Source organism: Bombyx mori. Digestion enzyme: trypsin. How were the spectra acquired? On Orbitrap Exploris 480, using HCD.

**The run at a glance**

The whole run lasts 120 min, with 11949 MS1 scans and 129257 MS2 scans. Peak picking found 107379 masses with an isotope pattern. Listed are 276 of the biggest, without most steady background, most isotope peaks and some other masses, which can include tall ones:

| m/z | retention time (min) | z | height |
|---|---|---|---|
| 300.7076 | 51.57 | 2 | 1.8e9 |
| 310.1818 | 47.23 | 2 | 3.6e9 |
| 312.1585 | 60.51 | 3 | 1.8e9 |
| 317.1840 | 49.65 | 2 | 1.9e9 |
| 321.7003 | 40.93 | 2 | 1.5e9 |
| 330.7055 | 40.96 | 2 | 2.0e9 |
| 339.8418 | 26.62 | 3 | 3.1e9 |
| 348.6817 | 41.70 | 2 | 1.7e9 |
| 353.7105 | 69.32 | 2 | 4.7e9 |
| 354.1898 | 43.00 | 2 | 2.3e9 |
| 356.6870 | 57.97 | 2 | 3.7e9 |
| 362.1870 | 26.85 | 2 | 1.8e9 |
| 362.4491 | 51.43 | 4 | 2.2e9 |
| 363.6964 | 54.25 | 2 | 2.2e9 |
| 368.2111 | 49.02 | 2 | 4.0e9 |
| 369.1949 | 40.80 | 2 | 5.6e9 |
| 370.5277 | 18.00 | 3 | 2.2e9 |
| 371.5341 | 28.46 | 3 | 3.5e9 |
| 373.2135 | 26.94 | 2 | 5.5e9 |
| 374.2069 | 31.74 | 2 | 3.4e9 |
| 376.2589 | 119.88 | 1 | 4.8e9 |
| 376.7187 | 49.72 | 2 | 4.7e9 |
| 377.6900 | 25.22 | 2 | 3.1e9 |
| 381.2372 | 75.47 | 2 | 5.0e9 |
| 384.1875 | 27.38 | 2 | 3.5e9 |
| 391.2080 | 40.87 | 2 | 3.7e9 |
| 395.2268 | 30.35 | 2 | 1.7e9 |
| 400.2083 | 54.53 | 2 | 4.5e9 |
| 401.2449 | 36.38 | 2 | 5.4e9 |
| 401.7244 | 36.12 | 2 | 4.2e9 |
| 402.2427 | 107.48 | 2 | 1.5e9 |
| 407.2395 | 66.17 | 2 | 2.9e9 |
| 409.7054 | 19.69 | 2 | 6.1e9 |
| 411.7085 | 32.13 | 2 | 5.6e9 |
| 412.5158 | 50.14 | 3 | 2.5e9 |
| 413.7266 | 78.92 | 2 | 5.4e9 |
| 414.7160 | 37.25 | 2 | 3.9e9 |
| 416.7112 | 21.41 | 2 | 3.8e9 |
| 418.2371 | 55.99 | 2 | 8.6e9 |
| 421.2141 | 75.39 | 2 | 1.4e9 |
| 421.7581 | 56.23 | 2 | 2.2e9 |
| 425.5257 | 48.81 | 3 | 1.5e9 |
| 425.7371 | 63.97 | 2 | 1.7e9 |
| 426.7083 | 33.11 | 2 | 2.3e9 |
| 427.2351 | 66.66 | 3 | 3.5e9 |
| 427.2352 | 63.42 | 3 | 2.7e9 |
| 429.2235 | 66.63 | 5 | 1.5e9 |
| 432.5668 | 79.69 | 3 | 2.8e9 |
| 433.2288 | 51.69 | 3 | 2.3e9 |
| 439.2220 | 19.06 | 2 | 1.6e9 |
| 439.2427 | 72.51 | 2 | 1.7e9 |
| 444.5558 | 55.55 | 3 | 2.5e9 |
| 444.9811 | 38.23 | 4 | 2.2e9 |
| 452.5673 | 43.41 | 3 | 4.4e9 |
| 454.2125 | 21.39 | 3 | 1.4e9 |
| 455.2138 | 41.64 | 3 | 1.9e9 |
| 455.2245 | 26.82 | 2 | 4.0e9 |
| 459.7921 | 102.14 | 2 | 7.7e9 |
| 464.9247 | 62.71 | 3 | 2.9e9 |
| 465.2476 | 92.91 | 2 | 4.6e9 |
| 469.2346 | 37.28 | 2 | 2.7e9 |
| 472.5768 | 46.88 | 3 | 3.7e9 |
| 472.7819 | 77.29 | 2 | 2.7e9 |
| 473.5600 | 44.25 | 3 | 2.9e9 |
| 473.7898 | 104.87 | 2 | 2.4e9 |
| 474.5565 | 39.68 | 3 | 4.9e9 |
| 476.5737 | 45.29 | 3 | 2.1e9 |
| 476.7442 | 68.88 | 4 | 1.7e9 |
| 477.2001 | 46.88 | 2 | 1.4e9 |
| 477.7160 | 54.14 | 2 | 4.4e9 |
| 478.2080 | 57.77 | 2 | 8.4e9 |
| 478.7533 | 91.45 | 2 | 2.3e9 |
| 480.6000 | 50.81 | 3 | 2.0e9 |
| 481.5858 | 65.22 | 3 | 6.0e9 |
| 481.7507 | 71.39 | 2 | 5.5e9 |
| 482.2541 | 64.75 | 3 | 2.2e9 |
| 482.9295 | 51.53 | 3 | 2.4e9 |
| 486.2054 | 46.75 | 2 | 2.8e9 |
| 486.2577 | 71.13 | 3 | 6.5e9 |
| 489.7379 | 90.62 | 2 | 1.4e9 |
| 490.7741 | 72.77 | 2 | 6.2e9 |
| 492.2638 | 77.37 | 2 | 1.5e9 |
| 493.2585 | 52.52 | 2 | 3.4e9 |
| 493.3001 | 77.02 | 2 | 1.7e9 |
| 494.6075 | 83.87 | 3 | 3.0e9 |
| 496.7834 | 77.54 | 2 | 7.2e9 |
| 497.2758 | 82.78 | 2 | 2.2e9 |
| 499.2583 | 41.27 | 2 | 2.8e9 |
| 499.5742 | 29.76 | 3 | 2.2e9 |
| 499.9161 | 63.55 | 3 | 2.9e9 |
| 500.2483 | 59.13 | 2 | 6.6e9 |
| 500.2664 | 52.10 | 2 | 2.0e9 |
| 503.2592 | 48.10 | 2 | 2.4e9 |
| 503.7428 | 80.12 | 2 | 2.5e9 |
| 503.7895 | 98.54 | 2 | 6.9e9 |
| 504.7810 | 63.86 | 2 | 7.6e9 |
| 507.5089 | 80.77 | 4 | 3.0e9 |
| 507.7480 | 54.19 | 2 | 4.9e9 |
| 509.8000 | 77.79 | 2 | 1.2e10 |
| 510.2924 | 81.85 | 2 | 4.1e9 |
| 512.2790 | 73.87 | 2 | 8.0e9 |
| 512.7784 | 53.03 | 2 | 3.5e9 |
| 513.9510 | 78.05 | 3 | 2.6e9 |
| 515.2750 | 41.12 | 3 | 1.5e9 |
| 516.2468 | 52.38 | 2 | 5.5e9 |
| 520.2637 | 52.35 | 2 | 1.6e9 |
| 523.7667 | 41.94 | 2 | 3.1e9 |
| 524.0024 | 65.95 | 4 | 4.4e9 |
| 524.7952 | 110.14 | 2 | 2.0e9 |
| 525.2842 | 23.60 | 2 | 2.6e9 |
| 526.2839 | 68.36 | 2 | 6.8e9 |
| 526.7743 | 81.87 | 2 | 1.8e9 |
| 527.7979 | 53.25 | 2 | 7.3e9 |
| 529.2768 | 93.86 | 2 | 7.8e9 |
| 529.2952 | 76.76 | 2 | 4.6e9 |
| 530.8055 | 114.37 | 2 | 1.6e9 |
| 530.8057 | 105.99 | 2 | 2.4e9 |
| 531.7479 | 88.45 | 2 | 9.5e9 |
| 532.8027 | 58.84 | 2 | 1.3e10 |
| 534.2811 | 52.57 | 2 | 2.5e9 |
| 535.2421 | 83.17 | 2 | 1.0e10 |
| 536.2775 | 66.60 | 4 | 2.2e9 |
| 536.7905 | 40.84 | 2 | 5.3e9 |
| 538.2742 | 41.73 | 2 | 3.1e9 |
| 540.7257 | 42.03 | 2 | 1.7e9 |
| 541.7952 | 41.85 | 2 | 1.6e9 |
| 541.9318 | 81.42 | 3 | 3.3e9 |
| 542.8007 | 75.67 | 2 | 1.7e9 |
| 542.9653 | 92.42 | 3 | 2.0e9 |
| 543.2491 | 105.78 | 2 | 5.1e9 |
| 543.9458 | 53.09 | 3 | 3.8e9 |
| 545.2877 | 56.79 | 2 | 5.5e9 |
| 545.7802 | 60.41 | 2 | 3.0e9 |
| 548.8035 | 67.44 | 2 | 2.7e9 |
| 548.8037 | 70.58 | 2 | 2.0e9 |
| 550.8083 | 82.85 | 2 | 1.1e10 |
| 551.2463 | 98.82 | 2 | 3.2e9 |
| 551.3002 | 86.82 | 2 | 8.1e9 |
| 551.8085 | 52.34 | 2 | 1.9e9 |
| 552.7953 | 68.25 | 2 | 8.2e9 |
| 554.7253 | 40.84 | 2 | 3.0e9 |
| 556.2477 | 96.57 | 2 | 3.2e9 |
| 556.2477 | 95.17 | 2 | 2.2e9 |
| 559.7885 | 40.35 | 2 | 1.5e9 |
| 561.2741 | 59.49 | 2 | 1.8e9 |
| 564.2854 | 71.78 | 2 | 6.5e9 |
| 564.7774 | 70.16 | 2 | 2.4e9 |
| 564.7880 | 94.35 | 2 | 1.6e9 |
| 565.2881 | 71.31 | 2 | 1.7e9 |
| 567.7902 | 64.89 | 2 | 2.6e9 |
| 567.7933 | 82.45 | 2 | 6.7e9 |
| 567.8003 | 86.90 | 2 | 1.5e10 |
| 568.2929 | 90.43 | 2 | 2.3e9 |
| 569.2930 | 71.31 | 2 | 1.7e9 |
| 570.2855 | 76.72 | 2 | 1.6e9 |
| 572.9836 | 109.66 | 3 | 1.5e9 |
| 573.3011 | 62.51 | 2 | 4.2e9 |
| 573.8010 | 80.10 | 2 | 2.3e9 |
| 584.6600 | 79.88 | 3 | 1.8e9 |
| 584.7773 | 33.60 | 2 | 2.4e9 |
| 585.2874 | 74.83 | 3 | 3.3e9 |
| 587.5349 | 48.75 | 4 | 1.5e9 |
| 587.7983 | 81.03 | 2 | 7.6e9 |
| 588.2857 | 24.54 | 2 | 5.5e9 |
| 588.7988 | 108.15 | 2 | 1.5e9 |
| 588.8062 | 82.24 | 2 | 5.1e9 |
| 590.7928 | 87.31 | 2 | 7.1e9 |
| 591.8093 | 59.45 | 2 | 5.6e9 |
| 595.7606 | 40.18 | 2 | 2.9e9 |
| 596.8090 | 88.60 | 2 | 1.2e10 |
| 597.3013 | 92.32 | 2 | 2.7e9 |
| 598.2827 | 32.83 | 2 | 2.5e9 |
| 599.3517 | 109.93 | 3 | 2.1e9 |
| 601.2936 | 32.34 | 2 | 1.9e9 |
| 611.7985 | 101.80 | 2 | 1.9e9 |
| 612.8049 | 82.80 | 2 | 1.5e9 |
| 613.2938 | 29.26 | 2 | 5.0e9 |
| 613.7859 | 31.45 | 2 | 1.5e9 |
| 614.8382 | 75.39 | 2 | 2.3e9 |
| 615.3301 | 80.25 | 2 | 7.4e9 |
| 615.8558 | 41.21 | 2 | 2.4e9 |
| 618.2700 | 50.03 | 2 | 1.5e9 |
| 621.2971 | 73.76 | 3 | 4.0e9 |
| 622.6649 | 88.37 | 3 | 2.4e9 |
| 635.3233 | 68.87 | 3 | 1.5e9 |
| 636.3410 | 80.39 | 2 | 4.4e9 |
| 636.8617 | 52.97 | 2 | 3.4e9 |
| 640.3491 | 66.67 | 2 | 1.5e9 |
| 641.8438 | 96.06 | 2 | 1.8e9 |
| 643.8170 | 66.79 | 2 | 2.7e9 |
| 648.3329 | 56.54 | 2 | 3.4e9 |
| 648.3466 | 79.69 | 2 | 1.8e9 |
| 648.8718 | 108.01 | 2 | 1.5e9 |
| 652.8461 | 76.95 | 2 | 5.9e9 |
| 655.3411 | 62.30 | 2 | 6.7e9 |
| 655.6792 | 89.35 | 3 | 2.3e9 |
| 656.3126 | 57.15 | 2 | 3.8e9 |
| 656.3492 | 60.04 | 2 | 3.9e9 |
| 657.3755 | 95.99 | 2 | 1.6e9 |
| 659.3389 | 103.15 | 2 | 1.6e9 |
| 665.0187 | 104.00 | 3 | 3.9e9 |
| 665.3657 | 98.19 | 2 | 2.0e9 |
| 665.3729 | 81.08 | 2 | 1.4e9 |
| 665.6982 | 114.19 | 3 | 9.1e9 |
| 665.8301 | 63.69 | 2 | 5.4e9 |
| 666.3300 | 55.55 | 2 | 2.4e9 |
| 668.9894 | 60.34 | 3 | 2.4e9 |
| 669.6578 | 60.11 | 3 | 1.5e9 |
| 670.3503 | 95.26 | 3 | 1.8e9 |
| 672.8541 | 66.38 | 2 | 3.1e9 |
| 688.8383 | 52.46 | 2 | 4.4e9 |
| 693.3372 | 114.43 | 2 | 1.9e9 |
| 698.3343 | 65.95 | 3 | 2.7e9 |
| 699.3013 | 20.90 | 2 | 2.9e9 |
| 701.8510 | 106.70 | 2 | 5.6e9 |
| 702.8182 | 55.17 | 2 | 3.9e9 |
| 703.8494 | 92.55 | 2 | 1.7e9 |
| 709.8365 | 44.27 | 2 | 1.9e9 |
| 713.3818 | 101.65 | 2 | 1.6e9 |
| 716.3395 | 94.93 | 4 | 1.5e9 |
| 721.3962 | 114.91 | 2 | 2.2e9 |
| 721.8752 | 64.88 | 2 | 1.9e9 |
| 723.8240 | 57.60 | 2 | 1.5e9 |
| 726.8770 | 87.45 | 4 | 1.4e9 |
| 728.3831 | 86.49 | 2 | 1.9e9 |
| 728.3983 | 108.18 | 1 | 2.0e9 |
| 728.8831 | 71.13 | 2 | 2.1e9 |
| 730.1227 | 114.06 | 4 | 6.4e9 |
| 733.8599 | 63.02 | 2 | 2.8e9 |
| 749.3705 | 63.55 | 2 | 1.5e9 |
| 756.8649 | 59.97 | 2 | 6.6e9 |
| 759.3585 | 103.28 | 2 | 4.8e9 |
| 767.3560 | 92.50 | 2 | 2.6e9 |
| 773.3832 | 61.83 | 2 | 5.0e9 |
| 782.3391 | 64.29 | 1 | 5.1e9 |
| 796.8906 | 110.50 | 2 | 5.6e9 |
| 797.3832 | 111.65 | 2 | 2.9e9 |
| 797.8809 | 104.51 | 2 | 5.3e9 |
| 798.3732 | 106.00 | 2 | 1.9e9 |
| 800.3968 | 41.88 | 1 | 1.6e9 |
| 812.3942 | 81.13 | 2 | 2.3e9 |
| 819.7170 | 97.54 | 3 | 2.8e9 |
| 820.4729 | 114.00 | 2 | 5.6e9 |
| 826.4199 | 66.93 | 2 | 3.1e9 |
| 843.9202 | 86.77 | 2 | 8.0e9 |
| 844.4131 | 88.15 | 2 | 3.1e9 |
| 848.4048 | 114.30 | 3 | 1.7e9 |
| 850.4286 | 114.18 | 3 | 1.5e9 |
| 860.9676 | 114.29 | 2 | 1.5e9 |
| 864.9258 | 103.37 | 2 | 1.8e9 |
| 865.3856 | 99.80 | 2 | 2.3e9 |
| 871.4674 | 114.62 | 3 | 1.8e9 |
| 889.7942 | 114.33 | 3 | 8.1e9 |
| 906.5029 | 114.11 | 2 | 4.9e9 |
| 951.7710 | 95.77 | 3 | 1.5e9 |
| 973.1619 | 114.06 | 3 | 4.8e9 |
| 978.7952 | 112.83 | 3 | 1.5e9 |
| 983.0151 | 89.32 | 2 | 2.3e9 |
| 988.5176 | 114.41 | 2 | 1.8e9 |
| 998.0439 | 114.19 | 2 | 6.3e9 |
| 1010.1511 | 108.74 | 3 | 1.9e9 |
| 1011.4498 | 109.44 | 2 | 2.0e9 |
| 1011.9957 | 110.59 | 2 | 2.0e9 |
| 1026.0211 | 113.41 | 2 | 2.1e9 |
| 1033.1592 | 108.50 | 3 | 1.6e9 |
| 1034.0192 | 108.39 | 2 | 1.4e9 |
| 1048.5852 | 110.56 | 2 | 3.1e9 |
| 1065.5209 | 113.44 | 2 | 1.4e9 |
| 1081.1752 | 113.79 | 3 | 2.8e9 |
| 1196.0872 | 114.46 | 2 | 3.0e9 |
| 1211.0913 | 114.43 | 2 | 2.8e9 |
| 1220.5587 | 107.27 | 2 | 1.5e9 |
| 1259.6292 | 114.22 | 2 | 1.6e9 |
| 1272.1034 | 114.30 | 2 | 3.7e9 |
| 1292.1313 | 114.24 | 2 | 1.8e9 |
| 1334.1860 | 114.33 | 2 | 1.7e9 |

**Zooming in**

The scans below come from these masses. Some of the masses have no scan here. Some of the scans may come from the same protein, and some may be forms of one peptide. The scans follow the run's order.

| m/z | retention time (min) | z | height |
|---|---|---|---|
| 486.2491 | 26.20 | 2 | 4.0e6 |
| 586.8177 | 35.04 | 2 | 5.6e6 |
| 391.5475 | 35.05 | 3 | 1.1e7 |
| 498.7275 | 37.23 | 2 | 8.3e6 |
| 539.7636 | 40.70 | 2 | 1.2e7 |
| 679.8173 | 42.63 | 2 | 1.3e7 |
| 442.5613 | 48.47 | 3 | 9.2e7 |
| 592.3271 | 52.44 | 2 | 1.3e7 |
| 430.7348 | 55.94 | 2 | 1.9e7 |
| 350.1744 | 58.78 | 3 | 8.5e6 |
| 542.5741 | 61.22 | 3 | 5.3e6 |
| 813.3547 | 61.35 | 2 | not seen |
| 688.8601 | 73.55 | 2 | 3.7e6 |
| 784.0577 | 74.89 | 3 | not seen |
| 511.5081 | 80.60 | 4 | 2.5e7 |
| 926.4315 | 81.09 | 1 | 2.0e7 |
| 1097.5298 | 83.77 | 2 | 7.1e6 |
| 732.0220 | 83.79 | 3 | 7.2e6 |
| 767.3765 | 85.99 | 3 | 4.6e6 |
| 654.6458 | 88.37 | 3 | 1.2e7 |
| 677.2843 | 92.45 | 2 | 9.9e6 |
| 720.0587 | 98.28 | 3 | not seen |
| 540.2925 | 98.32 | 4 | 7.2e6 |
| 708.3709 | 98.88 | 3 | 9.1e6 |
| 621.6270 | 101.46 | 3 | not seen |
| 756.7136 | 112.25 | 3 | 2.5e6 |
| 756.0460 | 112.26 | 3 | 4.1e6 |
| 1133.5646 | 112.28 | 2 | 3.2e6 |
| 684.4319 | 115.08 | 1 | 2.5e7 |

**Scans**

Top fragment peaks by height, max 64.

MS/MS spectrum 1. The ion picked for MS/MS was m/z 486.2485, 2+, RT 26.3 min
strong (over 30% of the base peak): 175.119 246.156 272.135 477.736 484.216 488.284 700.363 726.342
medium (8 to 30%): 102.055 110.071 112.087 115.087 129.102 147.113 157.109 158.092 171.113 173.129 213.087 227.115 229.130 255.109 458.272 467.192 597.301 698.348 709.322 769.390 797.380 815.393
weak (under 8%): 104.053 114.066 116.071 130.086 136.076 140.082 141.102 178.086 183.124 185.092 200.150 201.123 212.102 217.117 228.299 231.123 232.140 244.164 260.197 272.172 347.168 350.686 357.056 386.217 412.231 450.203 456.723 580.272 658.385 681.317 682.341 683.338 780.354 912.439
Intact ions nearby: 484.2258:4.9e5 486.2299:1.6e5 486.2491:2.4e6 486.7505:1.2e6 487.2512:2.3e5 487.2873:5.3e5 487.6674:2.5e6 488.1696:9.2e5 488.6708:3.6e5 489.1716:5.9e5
Peak labels:
- y1, 175.119
- y2, 246.156
- y4, 488.284
- y6, 700.363
- y6 2+, 350.686
- y7, 815.393
- b2, 272.135
- b4, 484.216
- b5, 597.301
- b6, 726.342
- b7, 797.380
- y1-H2O, 157.109
- y1-NH3, 158.092
- y2-NH3, 229.130
- y6-NH3, 683.338
- b2-NH3, 255.109
- b4-NH3, 467.192
- b5-NH3, 580.272
- b6-NH3, 709.322
- b7-NH3, 780.354
- a6, 698.348
- a7, 769.390
- precursor-NH3 2+, 477.736
- DP-CO internal, 185.092
- DP internal, 213.087
- imm. E, 102.055
- imm. R-NH3, 112.087
Candidate: RDPDLEAR (99%)
From: Angiotensin-converting enzyme (BmAcer, Q9NDS8)

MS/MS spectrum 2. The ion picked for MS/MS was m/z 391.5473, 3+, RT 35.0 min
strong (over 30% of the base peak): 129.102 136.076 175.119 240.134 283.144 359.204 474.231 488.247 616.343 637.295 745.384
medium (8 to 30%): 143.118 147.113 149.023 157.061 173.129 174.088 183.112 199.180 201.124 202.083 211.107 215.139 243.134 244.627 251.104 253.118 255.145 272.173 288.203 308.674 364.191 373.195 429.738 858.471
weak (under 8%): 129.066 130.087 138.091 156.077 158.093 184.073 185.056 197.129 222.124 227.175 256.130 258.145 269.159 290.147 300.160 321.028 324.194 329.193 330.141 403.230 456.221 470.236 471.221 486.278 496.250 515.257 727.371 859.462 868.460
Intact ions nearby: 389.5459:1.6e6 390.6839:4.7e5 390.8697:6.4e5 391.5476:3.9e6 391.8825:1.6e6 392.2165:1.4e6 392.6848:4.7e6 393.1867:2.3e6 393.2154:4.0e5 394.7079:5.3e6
Peak labels:
- y1, 175.119
- y2, 290.147
- y4, 488.247
- y4 2+, 244.627
- y5, 616.343
- y5 2+, 308.674
- y6, 745.384
- y6 2+, 373.195
- y7, 858.471
- y7 2+, 429.738
- y8 2+, 486.278
- b2, 202.083
- y1-NH3, 158.093
- y4-H2O, 470.236
- y4-NH3, 471.221
- y5-NH3 2+, 300.160
- y6-H2O, 727.371
- y6-H2O 2+, 364.191
- b2-H2O, 184.073
- b2-NH3, 185.056
- a2, 174.088
Candidate: NSIIEKPTDR (99%)
From: Angiotensin-converting enzyme (BmAcer, Q9NDS8)

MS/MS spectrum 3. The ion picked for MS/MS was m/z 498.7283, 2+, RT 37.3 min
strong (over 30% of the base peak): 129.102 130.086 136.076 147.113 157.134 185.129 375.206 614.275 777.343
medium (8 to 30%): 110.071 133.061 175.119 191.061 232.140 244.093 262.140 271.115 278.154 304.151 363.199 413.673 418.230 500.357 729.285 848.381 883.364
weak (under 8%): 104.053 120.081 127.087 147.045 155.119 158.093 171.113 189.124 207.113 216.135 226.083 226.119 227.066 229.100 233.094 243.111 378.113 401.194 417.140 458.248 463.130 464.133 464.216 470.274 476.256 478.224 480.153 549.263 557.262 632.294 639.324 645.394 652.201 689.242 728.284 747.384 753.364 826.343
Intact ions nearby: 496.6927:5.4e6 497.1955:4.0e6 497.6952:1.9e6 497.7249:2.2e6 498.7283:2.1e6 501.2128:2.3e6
Peak labels:
- y1, 147.113
- y2, 278.154
- y3, 375.206
- y4, 476.256
- y5, 639.324
- y6, 753.364
- b2, 244.093
- y1-H2O, 129.102
- y1-NH3, 130.086
- y4-H2O, 458.248
- b2-H2O, 226.083
- b2-NH3, 227.066
- imm. M, 104.053
- imm. Y, 136.076
Candidate: DQNYTPMK (99%)
From: Angiotensin-converting enzyme (BmAcer, Q9NDS8)

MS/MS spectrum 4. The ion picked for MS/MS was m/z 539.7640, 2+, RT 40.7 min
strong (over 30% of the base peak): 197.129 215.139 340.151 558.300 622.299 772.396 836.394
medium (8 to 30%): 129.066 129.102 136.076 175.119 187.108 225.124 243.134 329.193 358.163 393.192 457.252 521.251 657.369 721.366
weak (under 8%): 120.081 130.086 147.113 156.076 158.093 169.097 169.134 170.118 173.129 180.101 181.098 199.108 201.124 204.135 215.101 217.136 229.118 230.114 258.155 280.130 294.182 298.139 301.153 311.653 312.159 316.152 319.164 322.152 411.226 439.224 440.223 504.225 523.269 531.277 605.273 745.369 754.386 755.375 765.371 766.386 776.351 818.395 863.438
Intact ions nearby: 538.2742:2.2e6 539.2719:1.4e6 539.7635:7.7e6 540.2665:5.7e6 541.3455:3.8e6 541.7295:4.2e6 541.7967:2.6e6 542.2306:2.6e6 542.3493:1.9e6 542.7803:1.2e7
Peak labels:
- y1, 175.119
- y2, 322.152
- y3, 393.192
- y4, 521.251
- y5, 622.299
- y5 2+, 311.653
- y6, 721.366
- y7, 836.394
- b2, 243.134
- b3, 358.163
- y1-NH3, 158.093
- y2-CH4SO, 258.155
- y3-CH4SO, 329.193
- y4-CH4SO, 457.252
- y4-NH3, 504.225
- y5-CH4SO, 558.300
- y5-NH3, 605.273
- y6-CH4SO, 657.369
- y7-CH4SO, 772.396
- b2-H2O, 225.124
- b3-H2O, 340.151
- b4-H2O, 439.224
- a2, 215.139
- VT-CO internal, 173.129
- DV-CO internal, 187.108
- VT internal, 201.124
- DV internal, 215.101
- ID internal, 229.118
- TQ internal, 230.114
- DVT-H2O internal, 298.139
- TQA internal, 301.153
- DVT internal, 316.152
Candidate: EIDVTQAM[Oxidation]R (99%)
From: Angiotensin-converting enzyme (BmAcer, Q9NDS8)

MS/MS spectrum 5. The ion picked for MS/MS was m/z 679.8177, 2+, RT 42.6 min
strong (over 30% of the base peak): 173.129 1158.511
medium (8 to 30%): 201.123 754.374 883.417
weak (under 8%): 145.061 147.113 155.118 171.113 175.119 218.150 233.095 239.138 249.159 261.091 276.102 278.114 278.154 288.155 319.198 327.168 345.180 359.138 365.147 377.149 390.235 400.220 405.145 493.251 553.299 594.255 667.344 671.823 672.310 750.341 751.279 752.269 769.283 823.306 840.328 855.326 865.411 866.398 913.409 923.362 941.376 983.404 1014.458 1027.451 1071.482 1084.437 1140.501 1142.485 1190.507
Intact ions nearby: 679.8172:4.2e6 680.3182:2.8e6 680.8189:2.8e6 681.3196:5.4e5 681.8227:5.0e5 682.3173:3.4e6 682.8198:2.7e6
Peak labels:
- y1, 147.113
- y2, 218.150
- y3, 319.198
- y4, 390.235
- y5, 553.299
- y6, 667.344
- y7, 754.374
- y8, 883.417
- y9, 1014.458
- y10, 1071.482
- y11, 1158.511
- b2, 201.123
- b3, 288.155
- b4, 345.180
- y8-H2O, 865.411
- y8-NH3, 866.398
- y11-H2O, 1140.501
- b4-H2O, 327.168
- a2, 173.129
- SG internal, 145.061
- ME-CO internal, 233.095
- ME internal, 261.091
- SGM internal, 276.102
- NY internal, 278.114
- SNY internal, 365.147
- SGME internal, 405.145
Candidate: TVSGMESNYATAK (99%)
From: Angiotensin-converting enzyme (BmAcer, Q9NDS8)

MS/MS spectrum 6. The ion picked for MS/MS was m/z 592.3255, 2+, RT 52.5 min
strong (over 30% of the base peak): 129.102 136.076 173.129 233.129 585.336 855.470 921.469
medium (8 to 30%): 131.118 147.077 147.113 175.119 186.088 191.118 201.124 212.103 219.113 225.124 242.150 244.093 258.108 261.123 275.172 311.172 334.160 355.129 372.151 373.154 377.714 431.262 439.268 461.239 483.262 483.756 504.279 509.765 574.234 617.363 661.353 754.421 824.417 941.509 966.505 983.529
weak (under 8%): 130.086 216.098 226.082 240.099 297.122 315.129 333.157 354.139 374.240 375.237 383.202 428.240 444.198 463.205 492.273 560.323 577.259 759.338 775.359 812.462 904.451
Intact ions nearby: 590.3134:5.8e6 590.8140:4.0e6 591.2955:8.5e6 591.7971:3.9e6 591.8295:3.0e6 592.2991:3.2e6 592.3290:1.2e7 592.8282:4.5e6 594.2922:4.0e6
Peak labels:
- y1, 175.119
- y3, 375.237
- y4, 504.279
- y5, 617.363
- y6, 754.421
- y6 2+, 377.714
- y7, 855.470
- y7 2+, 428.240
- y8, 983.529
- y8 2+, 492.273
- b2, 201.124
- y8-NH3, 966.505
- y8-H2O 2+, 483.262
- y8-NH3 2+, 483.756
- b3-H2O, 311.172
- a2, 173.129
Candidate: SIQTHLELSR (99%)
From: Angiotensin-converting enzyme (BmAcer, Q9NDS8)
Another precursor seems to contribute: YPPYTEGNLK (2+, m/z 591.30): y1 147.113, b2 261.123, y3 374.240, y4 431.262, y6 661.353, y7 824.417, y8 921.469

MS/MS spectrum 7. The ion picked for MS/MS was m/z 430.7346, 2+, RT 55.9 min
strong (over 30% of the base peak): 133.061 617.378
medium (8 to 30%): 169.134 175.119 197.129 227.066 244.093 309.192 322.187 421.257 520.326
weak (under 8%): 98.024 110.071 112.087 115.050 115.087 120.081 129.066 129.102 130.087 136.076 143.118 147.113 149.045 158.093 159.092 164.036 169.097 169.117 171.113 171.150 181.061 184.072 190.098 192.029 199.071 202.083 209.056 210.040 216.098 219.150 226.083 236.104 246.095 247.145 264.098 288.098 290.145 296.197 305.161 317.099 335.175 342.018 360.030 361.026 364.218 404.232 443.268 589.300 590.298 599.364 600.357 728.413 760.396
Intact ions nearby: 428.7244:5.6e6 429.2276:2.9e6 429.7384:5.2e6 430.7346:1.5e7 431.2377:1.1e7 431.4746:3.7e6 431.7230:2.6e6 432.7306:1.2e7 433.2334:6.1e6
Peak labels:
- y1, 175.119
- y2, 322.187
- y3, 421.257
- y4, 520.326
- y5, 617.378
- y5 2+, 309.192
- b2, 244.093
- y1-NH3, 158.093
- y2-NH3, 305.161
- y3-NH3, 404.232
- y5-NH3, 600.357
- y6-NH3, 728.413
- b2-H2O, 226.083
- b2-NH3, 227.066
- a2, 216.098
- PV-CO internal, 169.134
- PV internal, 197.129
- VF-CO internal, 219.150
- VF internal, 247.145
- PVV internal, 296.197
- PVVF internal, 443.268
- imm. R-NH3, 112.087
- imm. F, 120.081
Candidate: DQPVVFR (90%)
From: Angiotensin-converting enzyme (BmAcer, Q9NDS8)

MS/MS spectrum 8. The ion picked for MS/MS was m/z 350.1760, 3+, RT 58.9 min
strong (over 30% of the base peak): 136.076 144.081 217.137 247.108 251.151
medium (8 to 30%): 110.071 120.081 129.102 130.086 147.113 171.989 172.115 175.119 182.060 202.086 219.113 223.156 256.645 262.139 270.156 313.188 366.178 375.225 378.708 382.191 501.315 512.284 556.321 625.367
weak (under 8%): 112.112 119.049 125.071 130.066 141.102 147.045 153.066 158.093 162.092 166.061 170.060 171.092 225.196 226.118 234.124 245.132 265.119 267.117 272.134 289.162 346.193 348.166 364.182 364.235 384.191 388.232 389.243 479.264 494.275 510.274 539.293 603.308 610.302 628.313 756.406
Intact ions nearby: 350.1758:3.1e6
Peak labels:
- y1, 147.113
- y2, 262.139
- y3, 375.225
- y4, 512.284
- y4 2+, 256.645
- y5, 625.367
- y5 2+, 313.188
- y6, 756.406
- y6 2+, 378.708
- y1-H2O, 129.102
- y1-NH3, 130.086
- y4-H2O, 494.275
- a2, 265.119
- LHL internal, 364.235
- HLD internal, 366.178
- MLH internal, 382.191
- LHLD internal, 479.264
- imm. H, 110.071
- imm. Y, 136.076
Candidate: EYMLHLDK (99%)
From: Angiotensin-converting enzyme (BmAcer, Q9NDS8)

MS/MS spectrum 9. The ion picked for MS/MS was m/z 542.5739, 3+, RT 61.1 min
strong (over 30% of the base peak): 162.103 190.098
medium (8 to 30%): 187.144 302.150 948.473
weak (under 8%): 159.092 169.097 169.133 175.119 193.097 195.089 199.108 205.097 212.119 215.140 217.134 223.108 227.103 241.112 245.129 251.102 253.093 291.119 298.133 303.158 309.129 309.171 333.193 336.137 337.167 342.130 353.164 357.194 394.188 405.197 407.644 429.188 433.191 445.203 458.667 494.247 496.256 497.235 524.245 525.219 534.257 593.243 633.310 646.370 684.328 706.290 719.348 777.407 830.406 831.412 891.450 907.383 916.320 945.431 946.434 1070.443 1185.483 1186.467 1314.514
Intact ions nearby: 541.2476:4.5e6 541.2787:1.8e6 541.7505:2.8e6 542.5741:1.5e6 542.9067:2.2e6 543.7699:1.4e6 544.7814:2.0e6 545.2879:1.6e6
Peak labels:
- y2, 333.193
- y3, 496.256
- y4, 633.310
- y6, 907.383
- y7, 1070.443
- y8, 1185.483
- y8 2+, 593.243
- y9, 1314.514
- y10 2+, 706.290
- b2, 215.140
- a2, 187.144
- imm. W, 159.092
Candidate: TLPEDYNC[Carbamidomethyl]HYWK (90%)
From: Angiotensin-converting enzyme (BmAcer, Q9NDS8)

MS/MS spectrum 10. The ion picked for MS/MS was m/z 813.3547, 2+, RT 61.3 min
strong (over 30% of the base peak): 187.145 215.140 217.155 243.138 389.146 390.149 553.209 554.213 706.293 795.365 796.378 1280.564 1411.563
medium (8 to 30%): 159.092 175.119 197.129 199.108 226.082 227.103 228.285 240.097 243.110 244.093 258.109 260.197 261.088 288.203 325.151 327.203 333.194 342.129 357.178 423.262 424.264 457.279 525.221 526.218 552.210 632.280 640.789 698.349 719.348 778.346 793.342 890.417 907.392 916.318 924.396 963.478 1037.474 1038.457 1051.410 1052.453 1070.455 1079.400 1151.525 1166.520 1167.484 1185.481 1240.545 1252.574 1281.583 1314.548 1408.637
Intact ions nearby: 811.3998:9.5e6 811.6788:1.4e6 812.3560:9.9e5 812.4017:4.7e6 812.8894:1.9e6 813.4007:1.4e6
The same neutral mass as scan 9, at another charge and at about the same time. Recurring here: scan 9's b2, y2, y6, y7, y8 and y10 2+.
Peak labels:
- y2, 333.194
- y5, 793.342
- y6, 907.392
- y7, 1070.455
- y8, 1185.481
- y10 2+, 706.293
- b2, 215.140
- b2-H2O, 197.129
- a2, 187.145
- PED internal, 342.129
- imm. W, 159.092
Candidate: TLPEDYNC[Carbamidomethyl]HYWK (99%)
From: Angiotensin-converting enzyme (BmAcer, Q9NDS8)

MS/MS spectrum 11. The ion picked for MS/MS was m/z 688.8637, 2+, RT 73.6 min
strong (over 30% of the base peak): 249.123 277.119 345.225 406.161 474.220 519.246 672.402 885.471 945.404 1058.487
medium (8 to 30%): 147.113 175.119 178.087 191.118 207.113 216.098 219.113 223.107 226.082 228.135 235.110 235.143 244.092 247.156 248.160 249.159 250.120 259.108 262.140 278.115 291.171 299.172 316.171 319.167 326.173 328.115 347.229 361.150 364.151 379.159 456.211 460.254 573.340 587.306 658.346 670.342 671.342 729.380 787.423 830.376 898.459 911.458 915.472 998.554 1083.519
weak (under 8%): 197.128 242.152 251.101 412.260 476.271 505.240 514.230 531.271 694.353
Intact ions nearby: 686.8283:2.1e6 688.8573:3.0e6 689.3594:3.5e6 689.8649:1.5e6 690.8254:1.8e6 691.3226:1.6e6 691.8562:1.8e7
Peak labels:
- y1, 147.113
- y2, 262.140
- y4, 474.220
- y5, 587.306
- y6, 658.346
- y7, 729.380
- y9, 885.471
- y10, 998.554
- b2, 251.101
- b3, 379.159
- y4-H2O, 456.211
- b3-H2O, 361.150
- a2, 223.107
- GVA internal, 228.135
- VAA internal, 242.152
- QLG internal, 299.172
- LPD internal, 326.173
- PDD internal, 328.115
Candidate: YSQLGVAALPDDK (90%)
From: Angiotensin-converting enzyme (BmAcer, Q9NDS8)

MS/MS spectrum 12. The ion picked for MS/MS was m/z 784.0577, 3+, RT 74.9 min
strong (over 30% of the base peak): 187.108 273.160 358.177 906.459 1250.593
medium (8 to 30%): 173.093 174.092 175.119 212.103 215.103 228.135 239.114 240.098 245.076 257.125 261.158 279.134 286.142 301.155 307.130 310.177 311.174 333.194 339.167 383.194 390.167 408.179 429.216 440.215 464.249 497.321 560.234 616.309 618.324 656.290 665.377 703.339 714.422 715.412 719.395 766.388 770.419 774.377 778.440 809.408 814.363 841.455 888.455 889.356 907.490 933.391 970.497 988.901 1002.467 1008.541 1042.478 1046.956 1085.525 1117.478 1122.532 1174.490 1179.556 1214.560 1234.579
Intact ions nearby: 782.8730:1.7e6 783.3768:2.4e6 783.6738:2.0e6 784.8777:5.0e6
Peak labels:
- y2, 310.177
- y6, 778.440
- y7, 907.490
- y8, 1008.541
- b5, 497.321
- b8, 770.419
- b9, 841.455
- b10, 970.497
- b11, 1085.525
- b12, 1214.560
Candidate: RVGLATGDAEDEQTEINQLYK (90%)
From: Angiotensin-converting enzyme (BmAcer, Q9NDS8)

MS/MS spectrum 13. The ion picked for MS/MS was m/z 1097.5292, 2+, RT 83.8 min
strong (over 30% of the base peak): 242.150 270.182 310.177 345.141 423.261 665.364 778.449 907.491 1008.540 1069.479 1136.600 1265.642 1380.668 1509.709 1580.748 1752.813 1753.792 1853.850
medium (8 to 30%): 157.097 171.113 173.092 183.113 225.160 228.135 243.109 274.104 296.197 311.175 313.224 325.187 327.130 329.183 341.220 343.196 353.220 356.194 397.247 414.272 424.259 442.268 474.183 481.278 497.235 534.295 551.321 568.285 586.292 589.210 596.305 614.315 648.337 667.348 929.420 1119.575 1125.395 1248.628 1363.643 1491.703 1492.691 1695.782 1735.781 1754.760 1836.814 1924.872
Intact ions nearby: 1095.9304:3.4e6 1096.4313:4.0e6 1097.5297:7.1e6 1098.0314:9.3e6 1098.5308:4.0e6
Relative to scan 12, the neutral mass is about 156.11 Da lighter. Recurring here: scan 12's y2, y6, y7 and y8. Shifted by that mass: scan 12's b5 to 341.220 (b4 here), b8 to 614.315 (b7 here), b11 to 929.420 (b10 here).
Peak labels:
- y2, 310.177
- y3, 423.261
- y4, 551.321
- y5, 665.364
- y6, 778.449
- y7, 907.491
- y8, 1008.540
- y9, 1136.600
- y10, 1265.642
- y11, 1380.668
- y12, 1509.709
- y13, 1580.748
- y14, 1695.782
- y16, 1853.850
- y17, 1924.872
- b2, 157.097
- b3, 270.182
- b4, 341.220
- b5, 442.268
- b7, 614.315
- b10, 929.420
- y4-NH3, 534.295
- y5-NH3, 648.337
- y9-NH3, 1119.575
- y11-NH3, 1363.643
- y12-H2O, 1491.703
- y12-NH3, 1492.691
- y15-NH3, 1735.781
- y16-NH3, 1836.814
- b5-H2O, 424.259
- b6-H2O, 481.278
- b7-H2O, 596.305
- b8-H2O, 667.348
- b17-H2O, 1753.792
- a4, 313.224
- a5, 414.272
- GL internal, 171.113
- AT internal, 173.092
- IN internal, 228.135
- QL internal, 242.150
- NQ internal, 243.109
- TGD internal, 274.104
- GLAT internal, 343.196
- ATGD internal, 345.141
- INQ internal, 356.194
- DEQT internal, 474.183
Candidate: VGLATGDAEDEQTEINQLYK (99%)
From: Angiotensin-converting enzyme (BmAcer, Q9NDS8)

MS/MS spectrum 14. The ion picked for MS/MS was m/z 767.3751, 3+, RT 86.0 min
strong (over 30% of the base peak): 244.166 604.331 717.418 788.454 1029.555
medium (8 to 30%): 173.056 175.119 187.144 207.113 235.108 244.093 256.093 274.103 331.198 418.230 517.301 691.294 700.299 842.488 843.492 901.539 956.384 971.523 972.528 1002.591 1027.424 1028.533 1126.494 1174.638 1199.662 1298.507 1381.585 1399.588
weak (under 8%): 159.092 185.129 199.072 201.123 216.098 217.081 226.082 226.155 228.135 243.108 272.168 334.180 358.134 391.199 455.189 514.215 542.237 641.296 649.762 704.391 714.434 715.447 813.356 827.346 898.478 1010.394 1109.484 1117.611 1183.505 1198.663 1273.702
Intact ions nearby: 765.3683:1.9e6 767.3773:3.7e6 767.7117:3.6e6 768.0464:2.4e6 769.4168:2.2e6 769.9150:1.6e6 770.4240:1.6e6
Peak labels:
- y2, 244.166
- y3, 331.198
- y4, 418.230
- y5, 517.301
- y6, 604.331
- y7, 717.418
- y8, 788.454
- y9, 901.539
- y10, 1002.591
- y11, 1117.611
- y12, 1174.638
- y13, 1273.702
- b2, 173.056
- b3, 244.093
- b4, 358.134
- b8, 827.346
- b9, 956.384
- b10, 1027.424
- b10 2+, 514.215
- b11, 1126.494
- b12, 1183.505
- b14, 1399.588
- b14 2+, 700.299
- y2-H2O, 226.155
- b3-H2O, 226.082
- b10-NH3, 1010.394
- b14-H2O, 1381.585
- b14-H2O 2+, 691.294
- a3, 216.098
- IA internal, 185.129
- DT-H2O internal, 199.072
- LS internal, 201.123
- DT internal, 217.081
- AVG internal, 228.135
- NQ internal, 243.108
- GDT-H2O internal, 256.093
- GDT internal, 274.103
Candidate: DGANQGFHEAVGDTIALSVSSPK (99%)
From: Angiotensin-converting enzyme (BmAcer, Q9NDS8)

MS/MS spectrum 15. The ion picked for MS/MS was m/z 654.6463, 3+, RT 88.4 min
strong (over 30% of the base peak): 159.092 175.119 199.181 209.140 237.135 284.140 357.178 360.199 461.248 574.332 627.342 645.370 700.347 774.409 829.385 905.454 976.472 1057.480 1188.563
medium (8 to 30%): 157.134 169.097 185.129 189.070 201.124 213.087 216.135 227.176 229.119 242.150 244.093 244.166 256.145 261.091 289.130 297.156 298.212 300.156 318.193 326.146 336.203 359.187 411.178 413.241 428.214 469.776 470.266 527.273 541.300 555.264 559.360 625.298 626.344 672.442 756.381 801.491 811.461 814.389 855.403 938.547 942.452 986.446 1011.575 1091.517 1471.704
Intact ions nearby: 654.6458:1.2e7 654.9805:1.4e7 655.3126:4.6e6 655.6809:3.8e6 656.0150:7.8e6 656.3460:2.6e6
Peak labels:
- y1, 175.119
- y3, 360.199
- y4, 461.248
- y5, 574.332
- y6, 645.370
- y7, 774.409
- y8, 905.454
- y10, 1091.517
- y11, 1188.563
- y13, 1471.704
- b2, 189.070
- b9, 986.446
- b10, 1057.480
- imm. W, 159.092
Candidate: MGSSKPWPDAMEALTGQR (99%)
From: Angiotensin-converting enzyme (BmAcer, Q9NDS8)

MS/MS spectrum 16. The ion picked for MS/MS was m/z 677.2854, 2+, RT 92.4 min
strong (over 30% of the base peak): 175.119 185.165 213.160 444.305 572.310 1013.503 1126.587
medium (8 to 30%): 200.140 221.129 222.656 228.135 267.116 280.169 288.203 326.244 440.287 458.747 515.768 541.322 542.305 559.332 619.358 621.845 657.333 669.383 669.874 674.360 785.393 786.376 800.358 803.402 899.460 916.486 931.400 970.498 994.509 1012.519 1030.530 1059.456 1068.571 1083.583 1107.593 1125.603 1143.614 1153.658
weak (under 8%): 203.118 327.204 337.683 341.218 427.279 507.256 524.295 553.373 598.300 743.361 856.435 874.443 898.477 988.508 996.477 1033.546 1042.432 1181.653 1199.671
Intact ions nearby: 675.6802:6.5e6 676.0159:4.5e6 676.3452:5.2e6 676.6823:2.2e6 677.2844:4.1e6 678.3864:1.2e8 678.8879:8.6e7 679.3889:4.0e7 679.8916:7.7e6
Peak labels:
- y1, 175.119
- y4, 598.300
- y6, 800.358
- y7, 931.400
- y8, 1059.456
- y8-NH3, 1042.432
- a2, 267.116
Candidate: M[Oxidation]FQMSDEFFR (90%)
From: Angiotensin-converting enzyme (BmAcer, Q9NDS8)

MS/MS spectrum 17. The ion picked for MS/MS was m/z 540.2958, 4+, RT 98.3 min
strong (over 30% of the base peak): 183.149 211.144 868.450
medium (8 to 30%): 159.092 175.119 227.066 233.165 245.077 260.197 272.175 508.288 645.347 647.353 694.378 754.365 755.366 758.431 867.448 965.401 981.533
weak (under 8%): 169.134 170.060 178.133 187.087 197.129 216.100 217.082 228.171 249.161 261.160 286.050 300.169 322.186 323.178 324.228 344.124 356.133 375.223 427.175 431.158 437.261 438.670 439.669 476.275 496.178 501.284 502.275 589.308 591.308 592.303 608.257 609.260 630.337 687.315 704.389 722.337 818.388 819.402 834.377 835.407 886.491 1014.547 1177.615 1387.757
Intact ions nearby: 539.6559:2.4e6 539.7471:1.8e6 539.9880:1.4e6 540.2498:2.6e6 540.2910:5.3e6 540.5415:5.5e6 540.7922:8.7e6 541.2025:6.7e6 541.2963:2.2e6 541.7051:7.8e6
Peak labels:
- y1, 175.119
- y4, 508.288
- y5, 645.347
- y5 2+, 323.178
- y6, 758.431
- y7, 886.491
- y8, 1014.547
- y9, 1177.615
- y9 2+, 589.308
- y11, 1387.757
- y11 2+, 694.378
- b2, 300.169
- b7, 868.450
- b8, 981.533
- a2, 272.175
- LHA internal, 322.186
- WED internal, 431.158
- imm. W, 159.092
Candidate: LWEDVKPLYQQLHAYVR (90%)
From: Angiotensin-converting enzyme (BmAcer, Q9NDS8)

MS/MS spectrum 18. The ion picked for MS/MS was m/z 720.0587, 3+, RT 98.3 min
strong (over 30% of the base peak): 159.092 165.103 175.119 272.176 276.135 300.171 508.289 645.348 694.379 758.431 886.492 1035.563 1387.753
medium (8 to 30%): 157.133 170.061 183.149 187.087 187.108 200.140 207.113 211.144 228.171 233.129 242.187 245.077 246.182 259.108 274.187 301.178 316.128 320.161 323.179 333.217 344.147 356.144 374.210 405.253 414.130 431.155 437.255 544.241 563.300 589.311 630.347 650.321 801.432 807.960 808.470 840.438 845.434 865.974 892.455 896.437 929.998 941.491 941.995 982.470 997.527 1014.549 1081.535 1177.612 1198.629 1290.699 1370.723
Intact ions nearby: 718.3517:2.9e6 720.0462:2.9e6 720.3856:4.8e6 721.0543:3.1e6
The same neutral mass as scan 17, in a different charge state and at about the same time. Shared peaks include scan 17's y5 2+, y6, y7, y8, y9, y9 2+, y11 and y11 2+.
Peak labels:
- y1, 175.119
- y2, 274.187
- y3, 437.255
- y4, 508.289
- y5, 645.348
- y5 2+, 323.179
- y6, 758.431
- y7, 886.492
- y8, 1014.549
- y9, 1177.612
- y9 2+, 589.311
- y10, 1290.699
- y11, 1387.753
- y11 2+, 694.379
- y13 2+, 807.960
- y15 2+, 929.998
- b2, 300.171
- b4, 544.241
- y8-NH3, 997.527
- y11-NH3, 1370.723
- a2, 272.176
- PL-CO internal, 183.149
- PL internal, 211.144
- VK internal, 228.171
- ED internal, 245.077
- WE internal, 316.128
- EDV internal, 344.147
- PLY internal, 374.210
- WED internal, 431.155
- imm. W, 159.092
Candidate: LWEDVKPLYQQLHAYVR (90%)
From: Angiotensin-converting enzyme (BmAcer, Q9NDS8)
Another precursor seems to contribute: IKYPENFFLLR (2+, m/z 720.41): b2 242.187, b3 405.253, b7 892.455, y8 1035.563, y9 1198.629

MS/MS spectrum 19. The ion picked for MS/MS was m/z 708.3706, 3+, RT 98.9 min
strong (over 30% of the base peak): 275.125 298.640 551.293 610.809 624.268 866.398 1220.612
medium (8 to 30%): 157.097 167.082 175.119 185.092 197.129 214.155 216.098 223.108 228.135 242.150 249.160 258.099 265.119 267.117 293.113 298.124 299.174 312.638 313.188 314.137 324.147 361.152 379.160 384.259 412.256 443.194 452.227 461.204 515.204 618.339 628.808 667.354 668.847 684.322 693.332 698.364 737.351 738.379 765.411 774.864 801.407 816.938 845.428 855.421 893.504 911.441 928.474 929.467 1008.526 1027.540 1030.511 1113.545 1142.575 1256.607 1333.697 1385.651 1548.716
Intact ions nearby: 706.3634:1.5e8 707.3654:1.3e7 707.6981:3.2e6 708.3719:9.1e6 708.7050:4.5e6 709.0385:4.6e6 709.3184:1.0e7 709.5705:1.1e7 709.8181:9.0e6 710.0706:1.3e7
Against scan 11, the neutral mass is about 746.38 Da heavier. Shared peaks include that scan's b3. Moved by the same mass: scan 11's y1 to 893.504 (y7 here), y2 to 1008.526 (y8 here), y4 to 1220.612 (y10 here), y5 to 1333.697 (y11 here).
Peak labels:
- y1, 175.119
- y5, 618.339
- y6, 765.411
- y7, 893.504
- y8, 1008.526
- y10, 1220.612
- y10 2+, 610.809
- y11, 1333.697
- y11 2+, 667.354
- b3, 379.160
- b3-H2O, 361.152
- a2, 223.108
- GVA internal, 228.135
- VAA internal, 242.150
- QLG internal, 299.174
- QAL internal, 313.188
Candidate: YSQLGVAALPDDKFQALMR (99%)
From: Angiotensin-converting enzyme (BmAcer, Q9NDS8)

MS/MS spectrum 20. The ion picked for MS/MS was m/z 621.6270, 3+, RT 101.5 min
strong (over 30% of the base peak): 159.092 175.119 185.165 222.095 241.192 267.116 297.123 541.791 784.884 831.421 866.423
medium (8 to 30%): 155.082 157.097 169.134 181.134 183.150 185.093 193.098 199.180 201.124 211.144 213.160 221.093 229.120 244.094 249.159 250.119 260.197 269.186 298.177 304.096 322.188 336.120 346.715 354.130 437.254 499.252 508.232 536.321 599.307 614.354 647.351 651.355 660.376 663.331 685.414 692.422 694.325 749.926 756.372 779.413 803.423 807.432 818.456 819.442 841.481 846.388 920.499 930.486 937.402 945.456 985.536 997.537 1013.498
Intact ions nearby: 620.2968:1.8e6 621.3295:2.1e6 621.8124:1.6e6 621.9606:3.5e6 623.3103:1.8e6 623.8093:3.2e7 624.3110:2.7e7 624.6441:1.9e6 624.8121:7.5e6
Peak labels:
- y1, 175.119
- y5, 692.422
- y5 2+, 346.715
- y8 2+, 541.791
- y9 2+, 599.307
- y10 2+, 663.331
- y11 2+, 756.372
- y12 2+, 784.884
- y13 2+, 866.423
- a2, 267.116
- imm. W, 159.092
Candidate: MYGWQDFQDFTLRR (99%)
From: Angiotensin-converting enzyme (BmAcer, Q9NDS8)

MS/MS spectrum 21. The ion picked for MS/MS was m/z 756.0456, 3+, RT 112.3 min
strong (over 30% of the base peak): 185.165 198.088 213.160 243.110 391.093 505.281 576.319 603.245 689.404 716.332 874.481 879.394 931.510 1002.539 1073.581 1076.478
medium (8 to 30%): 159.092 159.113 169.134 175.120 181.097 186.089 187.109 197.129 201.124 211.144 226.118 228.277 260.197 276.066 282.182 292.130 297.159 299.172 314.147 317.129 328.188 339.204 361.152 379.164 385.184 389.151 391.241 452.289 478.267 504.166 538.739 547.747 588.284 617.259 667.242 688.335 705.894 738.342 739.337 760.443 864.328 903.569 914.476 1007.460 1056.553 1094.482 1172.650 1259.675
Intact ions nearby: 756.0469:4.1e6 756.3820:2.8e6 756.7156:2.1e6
Peak labels:
- y2, 260.197
- y3, 391.241
- y4, 505.281
- y5, 576.319
- y6, 689.404
- y7, 760.443
- y8, 874.481
- y9, 931.510
- y10, 1002.539
- y11, 1073.581
- y12, 1172.650
- y13, 1259.675
- b2, 213.160
- b3, 328.188
- b5, 603.245
- b6, 716.332
- b7, 879.394
- b8, 1007.460
- b9, 1094.482
- y9-NH3, 914.476
- y11-NH3, 1056.553
- b9-H2O, 1076.478
- a2, 185.165
- a6, 688.335
- SV-CO internal, 159.113
- NA internal, 186.089
- SV internal, 187.109
- AGN internal, 243.110
- DC[Carbamidomethyl] internal, 276.066
- YQ internal, 292.130
- NAL internal, 299.172
- AAGN internal, 314.147
- ANM internal, 317.129
- YQS-H2O internal, 361.152
- YQS internal, 379.164
- C[Carbamidomethyl]DI internal, 389.151
- DC[Carbamidomethyl]D internal, 391.093
Candidate: LVDC[Carbamidomethyl]DIYQSVAAGNALANMLK (99%)
From: Angiotensin-converting enzyme (BmAcer, Q9NDS8)

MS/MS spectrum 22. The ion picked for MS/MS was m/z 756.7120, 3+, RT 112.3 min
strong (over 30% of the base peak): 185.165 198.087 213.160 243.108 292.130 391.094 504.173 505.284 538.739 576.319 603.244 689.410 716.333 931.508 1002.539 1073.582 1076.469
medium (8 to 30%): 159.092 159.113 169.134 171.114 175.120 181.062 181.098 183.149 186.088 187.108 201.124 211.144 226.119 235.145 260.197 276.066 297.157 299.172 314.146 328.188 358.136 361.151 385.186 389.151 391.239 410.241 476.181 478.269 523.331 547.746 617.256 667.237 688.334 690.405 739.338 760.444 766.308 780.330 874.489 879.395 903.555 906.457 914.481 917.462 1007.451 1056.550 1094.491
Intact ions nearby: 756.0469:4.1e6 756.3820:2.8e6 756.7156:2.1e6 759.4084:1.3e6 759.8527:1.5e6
Peak labels:
- y2, 260.197
- y3, 391.239
- y4, 505.284
- y5, 576.319
- y6, 689.410
- y7, 760.444
- y8, 874.489
- y9, 931.508
- y10, 1002.539
- y11, 1073.582
- b2, 213.160
- b3, 328.188
- b5, 603.244
- b6, 716.333
- b7, 879.395
- b8, 1007.451
- b9, 1094.491
- y9-NH3, 914.481
- y11-NH3, 1056.550
- b9-H2O, 1076.469
- a2, 185.165
- a6, 688.334
- SV-CO internal, 159.113
- VA internal, 171.114
- NA internal, 186.088
- SV internal, 187.108
- AGN internal, 243.108
- DC[Carbamidomethyl] internal, 276.066
- YQ internal, 292.130
- NAL internal, 299.172
- AAGN internal, 314.146
- C[Carbamidomethyl]DI internal, 389.151
- DC[Carbamidomethyl]D internal, 391.094
Candidate: LVDC[Carbamidomethyl]DIYQSVAAGNALANMLK at M+2 (99%)
From: Angiotensin-converting enzyme (BmAcer, Q9NDS8)

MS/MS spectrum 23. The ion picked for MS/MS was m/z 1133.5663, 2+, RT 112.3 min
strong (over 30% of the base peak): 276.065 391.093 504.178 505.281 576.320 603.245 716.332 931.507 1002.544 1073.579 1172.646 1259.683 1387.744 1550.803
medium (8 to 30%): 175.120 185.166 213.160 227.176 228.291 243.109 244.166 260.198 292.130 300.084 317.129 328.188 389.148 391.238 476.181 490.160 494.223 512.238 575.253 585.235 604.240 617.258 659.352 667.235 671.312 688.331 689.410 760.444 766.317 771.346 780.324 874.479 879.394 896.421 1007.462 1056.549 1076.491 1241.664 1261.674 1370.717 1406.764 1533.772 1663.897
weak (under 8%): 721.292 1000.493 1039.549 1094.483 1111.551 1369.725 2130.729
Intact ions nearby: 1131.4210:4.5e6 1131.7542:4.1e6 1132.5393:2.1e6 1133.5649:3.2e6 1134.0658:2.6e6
The same neutral mass as scan 21, at another charge and at about the same time. Recurring here: scan 21's y6, y7, y8, y9, y10, y11, y12 and y13.
Peak labels:
- y2, 260.198
- y3, 391.238
- y4, 505.281
- y5, 576.320
- y6, 689.410
- y7, 760.444
- y8, 874.479
- y9, 931.507
- y10, 1002.544
- y11, 1073.579
- y12, 1172.646
- y13, 1259.683
- y14, 1387.744
- y15, 1550.803
- y16, 1663.897
- b2, 213.160
- b3, 328.188
- b5, 603.245
- b6, 716.332
- b7, 879.394
- b8, 1007.462
- b9, 1094.483
- y11-NH3, 1056.549
- y13-H2O, 1241.664
- y14-H2O, 1369.725
- y14-NH3, 1370.717
- y15-NH3, 1533.772
- b5-H2O, 585.235
- a2, 185.166
- a5, 575.253
- a6, 688.331
- AGN internal, 243.109
- DC[Carbamidomethyl] internal, 276.065
- YQ internal, 292.130
- ANM internal, 317.129
- C[Carbamidomethyl]DI internal, 389.148
- DC[Carbamidomethyl]D internal, 391.093
- VDC[Carbamidomethyl]D internal, 490.160
- DC[Carbamidomethyl]DI internal, 504.178
Candidate: LVDC[Carbamidomethyl]DIYQSVAAGNALANMLK (99%)
From: Angiotensin-converting enzyme (BmAcer, Q9NDS8)

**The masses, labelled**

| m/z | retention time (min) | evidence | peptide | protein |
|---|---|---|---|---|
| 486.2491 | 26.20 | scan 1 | RDPDLEAR | BmAcer |
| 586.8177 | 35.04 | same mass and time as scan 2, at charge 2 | NSIIEKPTDR | BmAcer |
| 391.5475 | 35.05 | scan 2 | NSIIEKPTDR | BmAcer |
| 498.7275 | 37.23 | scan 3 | DQNYTPMK | BmAcer |
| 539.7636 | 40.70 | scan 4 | EIDVTQAM[Oxidation]R | BmAcer |
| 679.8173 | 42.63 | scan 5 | TVSGMESNYATAK | BmAcer |
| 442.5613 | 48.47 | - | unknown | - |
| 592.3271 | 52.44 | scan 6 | SIQTHLELSR | BmAcer |
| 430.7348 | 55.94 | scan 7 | DQPVVFR | BmAcer |
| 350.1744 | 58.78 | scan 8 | EYMLHLDK | BmAcer |
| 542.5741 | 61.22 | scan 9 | TLPEDYNC[Carbamidomethyl]HYWK | BmAcer |
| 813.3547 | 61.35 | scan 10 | TLPEDYNC[Carbamidomethyl]HYWK | BmAcer |
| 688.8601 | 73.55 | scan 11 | YSQLGVAALPDDK | BmAcer |
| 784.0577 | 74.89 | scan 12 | RVGLATGDAEDEQTEINQLYK | BmAcer |
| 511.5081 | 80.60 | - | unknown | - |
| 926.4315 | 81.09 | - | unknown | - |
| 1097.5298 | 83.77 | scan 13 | VGLATGDAEDEQTEINQLYK | BmAcer |
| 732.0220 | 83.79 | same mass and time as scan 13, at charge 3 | VGLATGDAEDEQTEINQLYK | BmAcer |
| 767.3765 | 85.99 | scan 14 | DGANQGFHEAVGDTIALSVSSPK | BmAcer |
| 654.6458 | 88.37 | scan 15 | MGSSKPWPDAMEALTGQR | BmAcer |
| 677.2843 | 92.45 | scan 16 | M[Oxidation]FQMSDEFFR | BmAcer |
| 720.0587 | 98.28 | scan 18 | LWEDVKPLYQQLHAYVR | BmAcer |
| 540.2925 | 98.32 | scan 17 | LWEDVKPLYQQLHAYVR | BmAcer |
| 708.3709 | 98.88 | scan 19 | YSQLGVAALPDDKFQALMR | BmAcer |
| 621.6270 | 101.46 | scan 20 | MYGWQDFQDFTLRR | BmAcer |
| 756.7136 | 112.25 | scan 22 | LVDC[Carbamidomethyl]DIYQSVAAGNALANMLK at M+2 | BmAcer |
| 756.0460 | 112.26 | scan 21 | LVDC[Carbamidomethyl]DIYQSVAAGNALANMLK | BmAcer |
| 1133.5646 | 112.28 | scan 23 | LVDC[Carbamidomethyl]DIYQSVAAGNALANMLK | BmAcer |
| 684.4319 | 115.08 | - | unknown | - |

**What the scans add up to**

- Scans 1, 2, 3, 4, 5, 6, 7, 8, 9, 10, 11, 12, 13, 14, 15, 16, 17, 18, 19, 20, 21, 22 and 23: 19 peptides of Angiotensin-converting enzyme (BmAcer, Q9NDS8). These scans cover residues 25-32, 38-45, 73-82, 93-106, 111-142, 231-247, 293-319, 333-342, 390-419, 423-443, 470-481 and 547-585 of its 648 residues.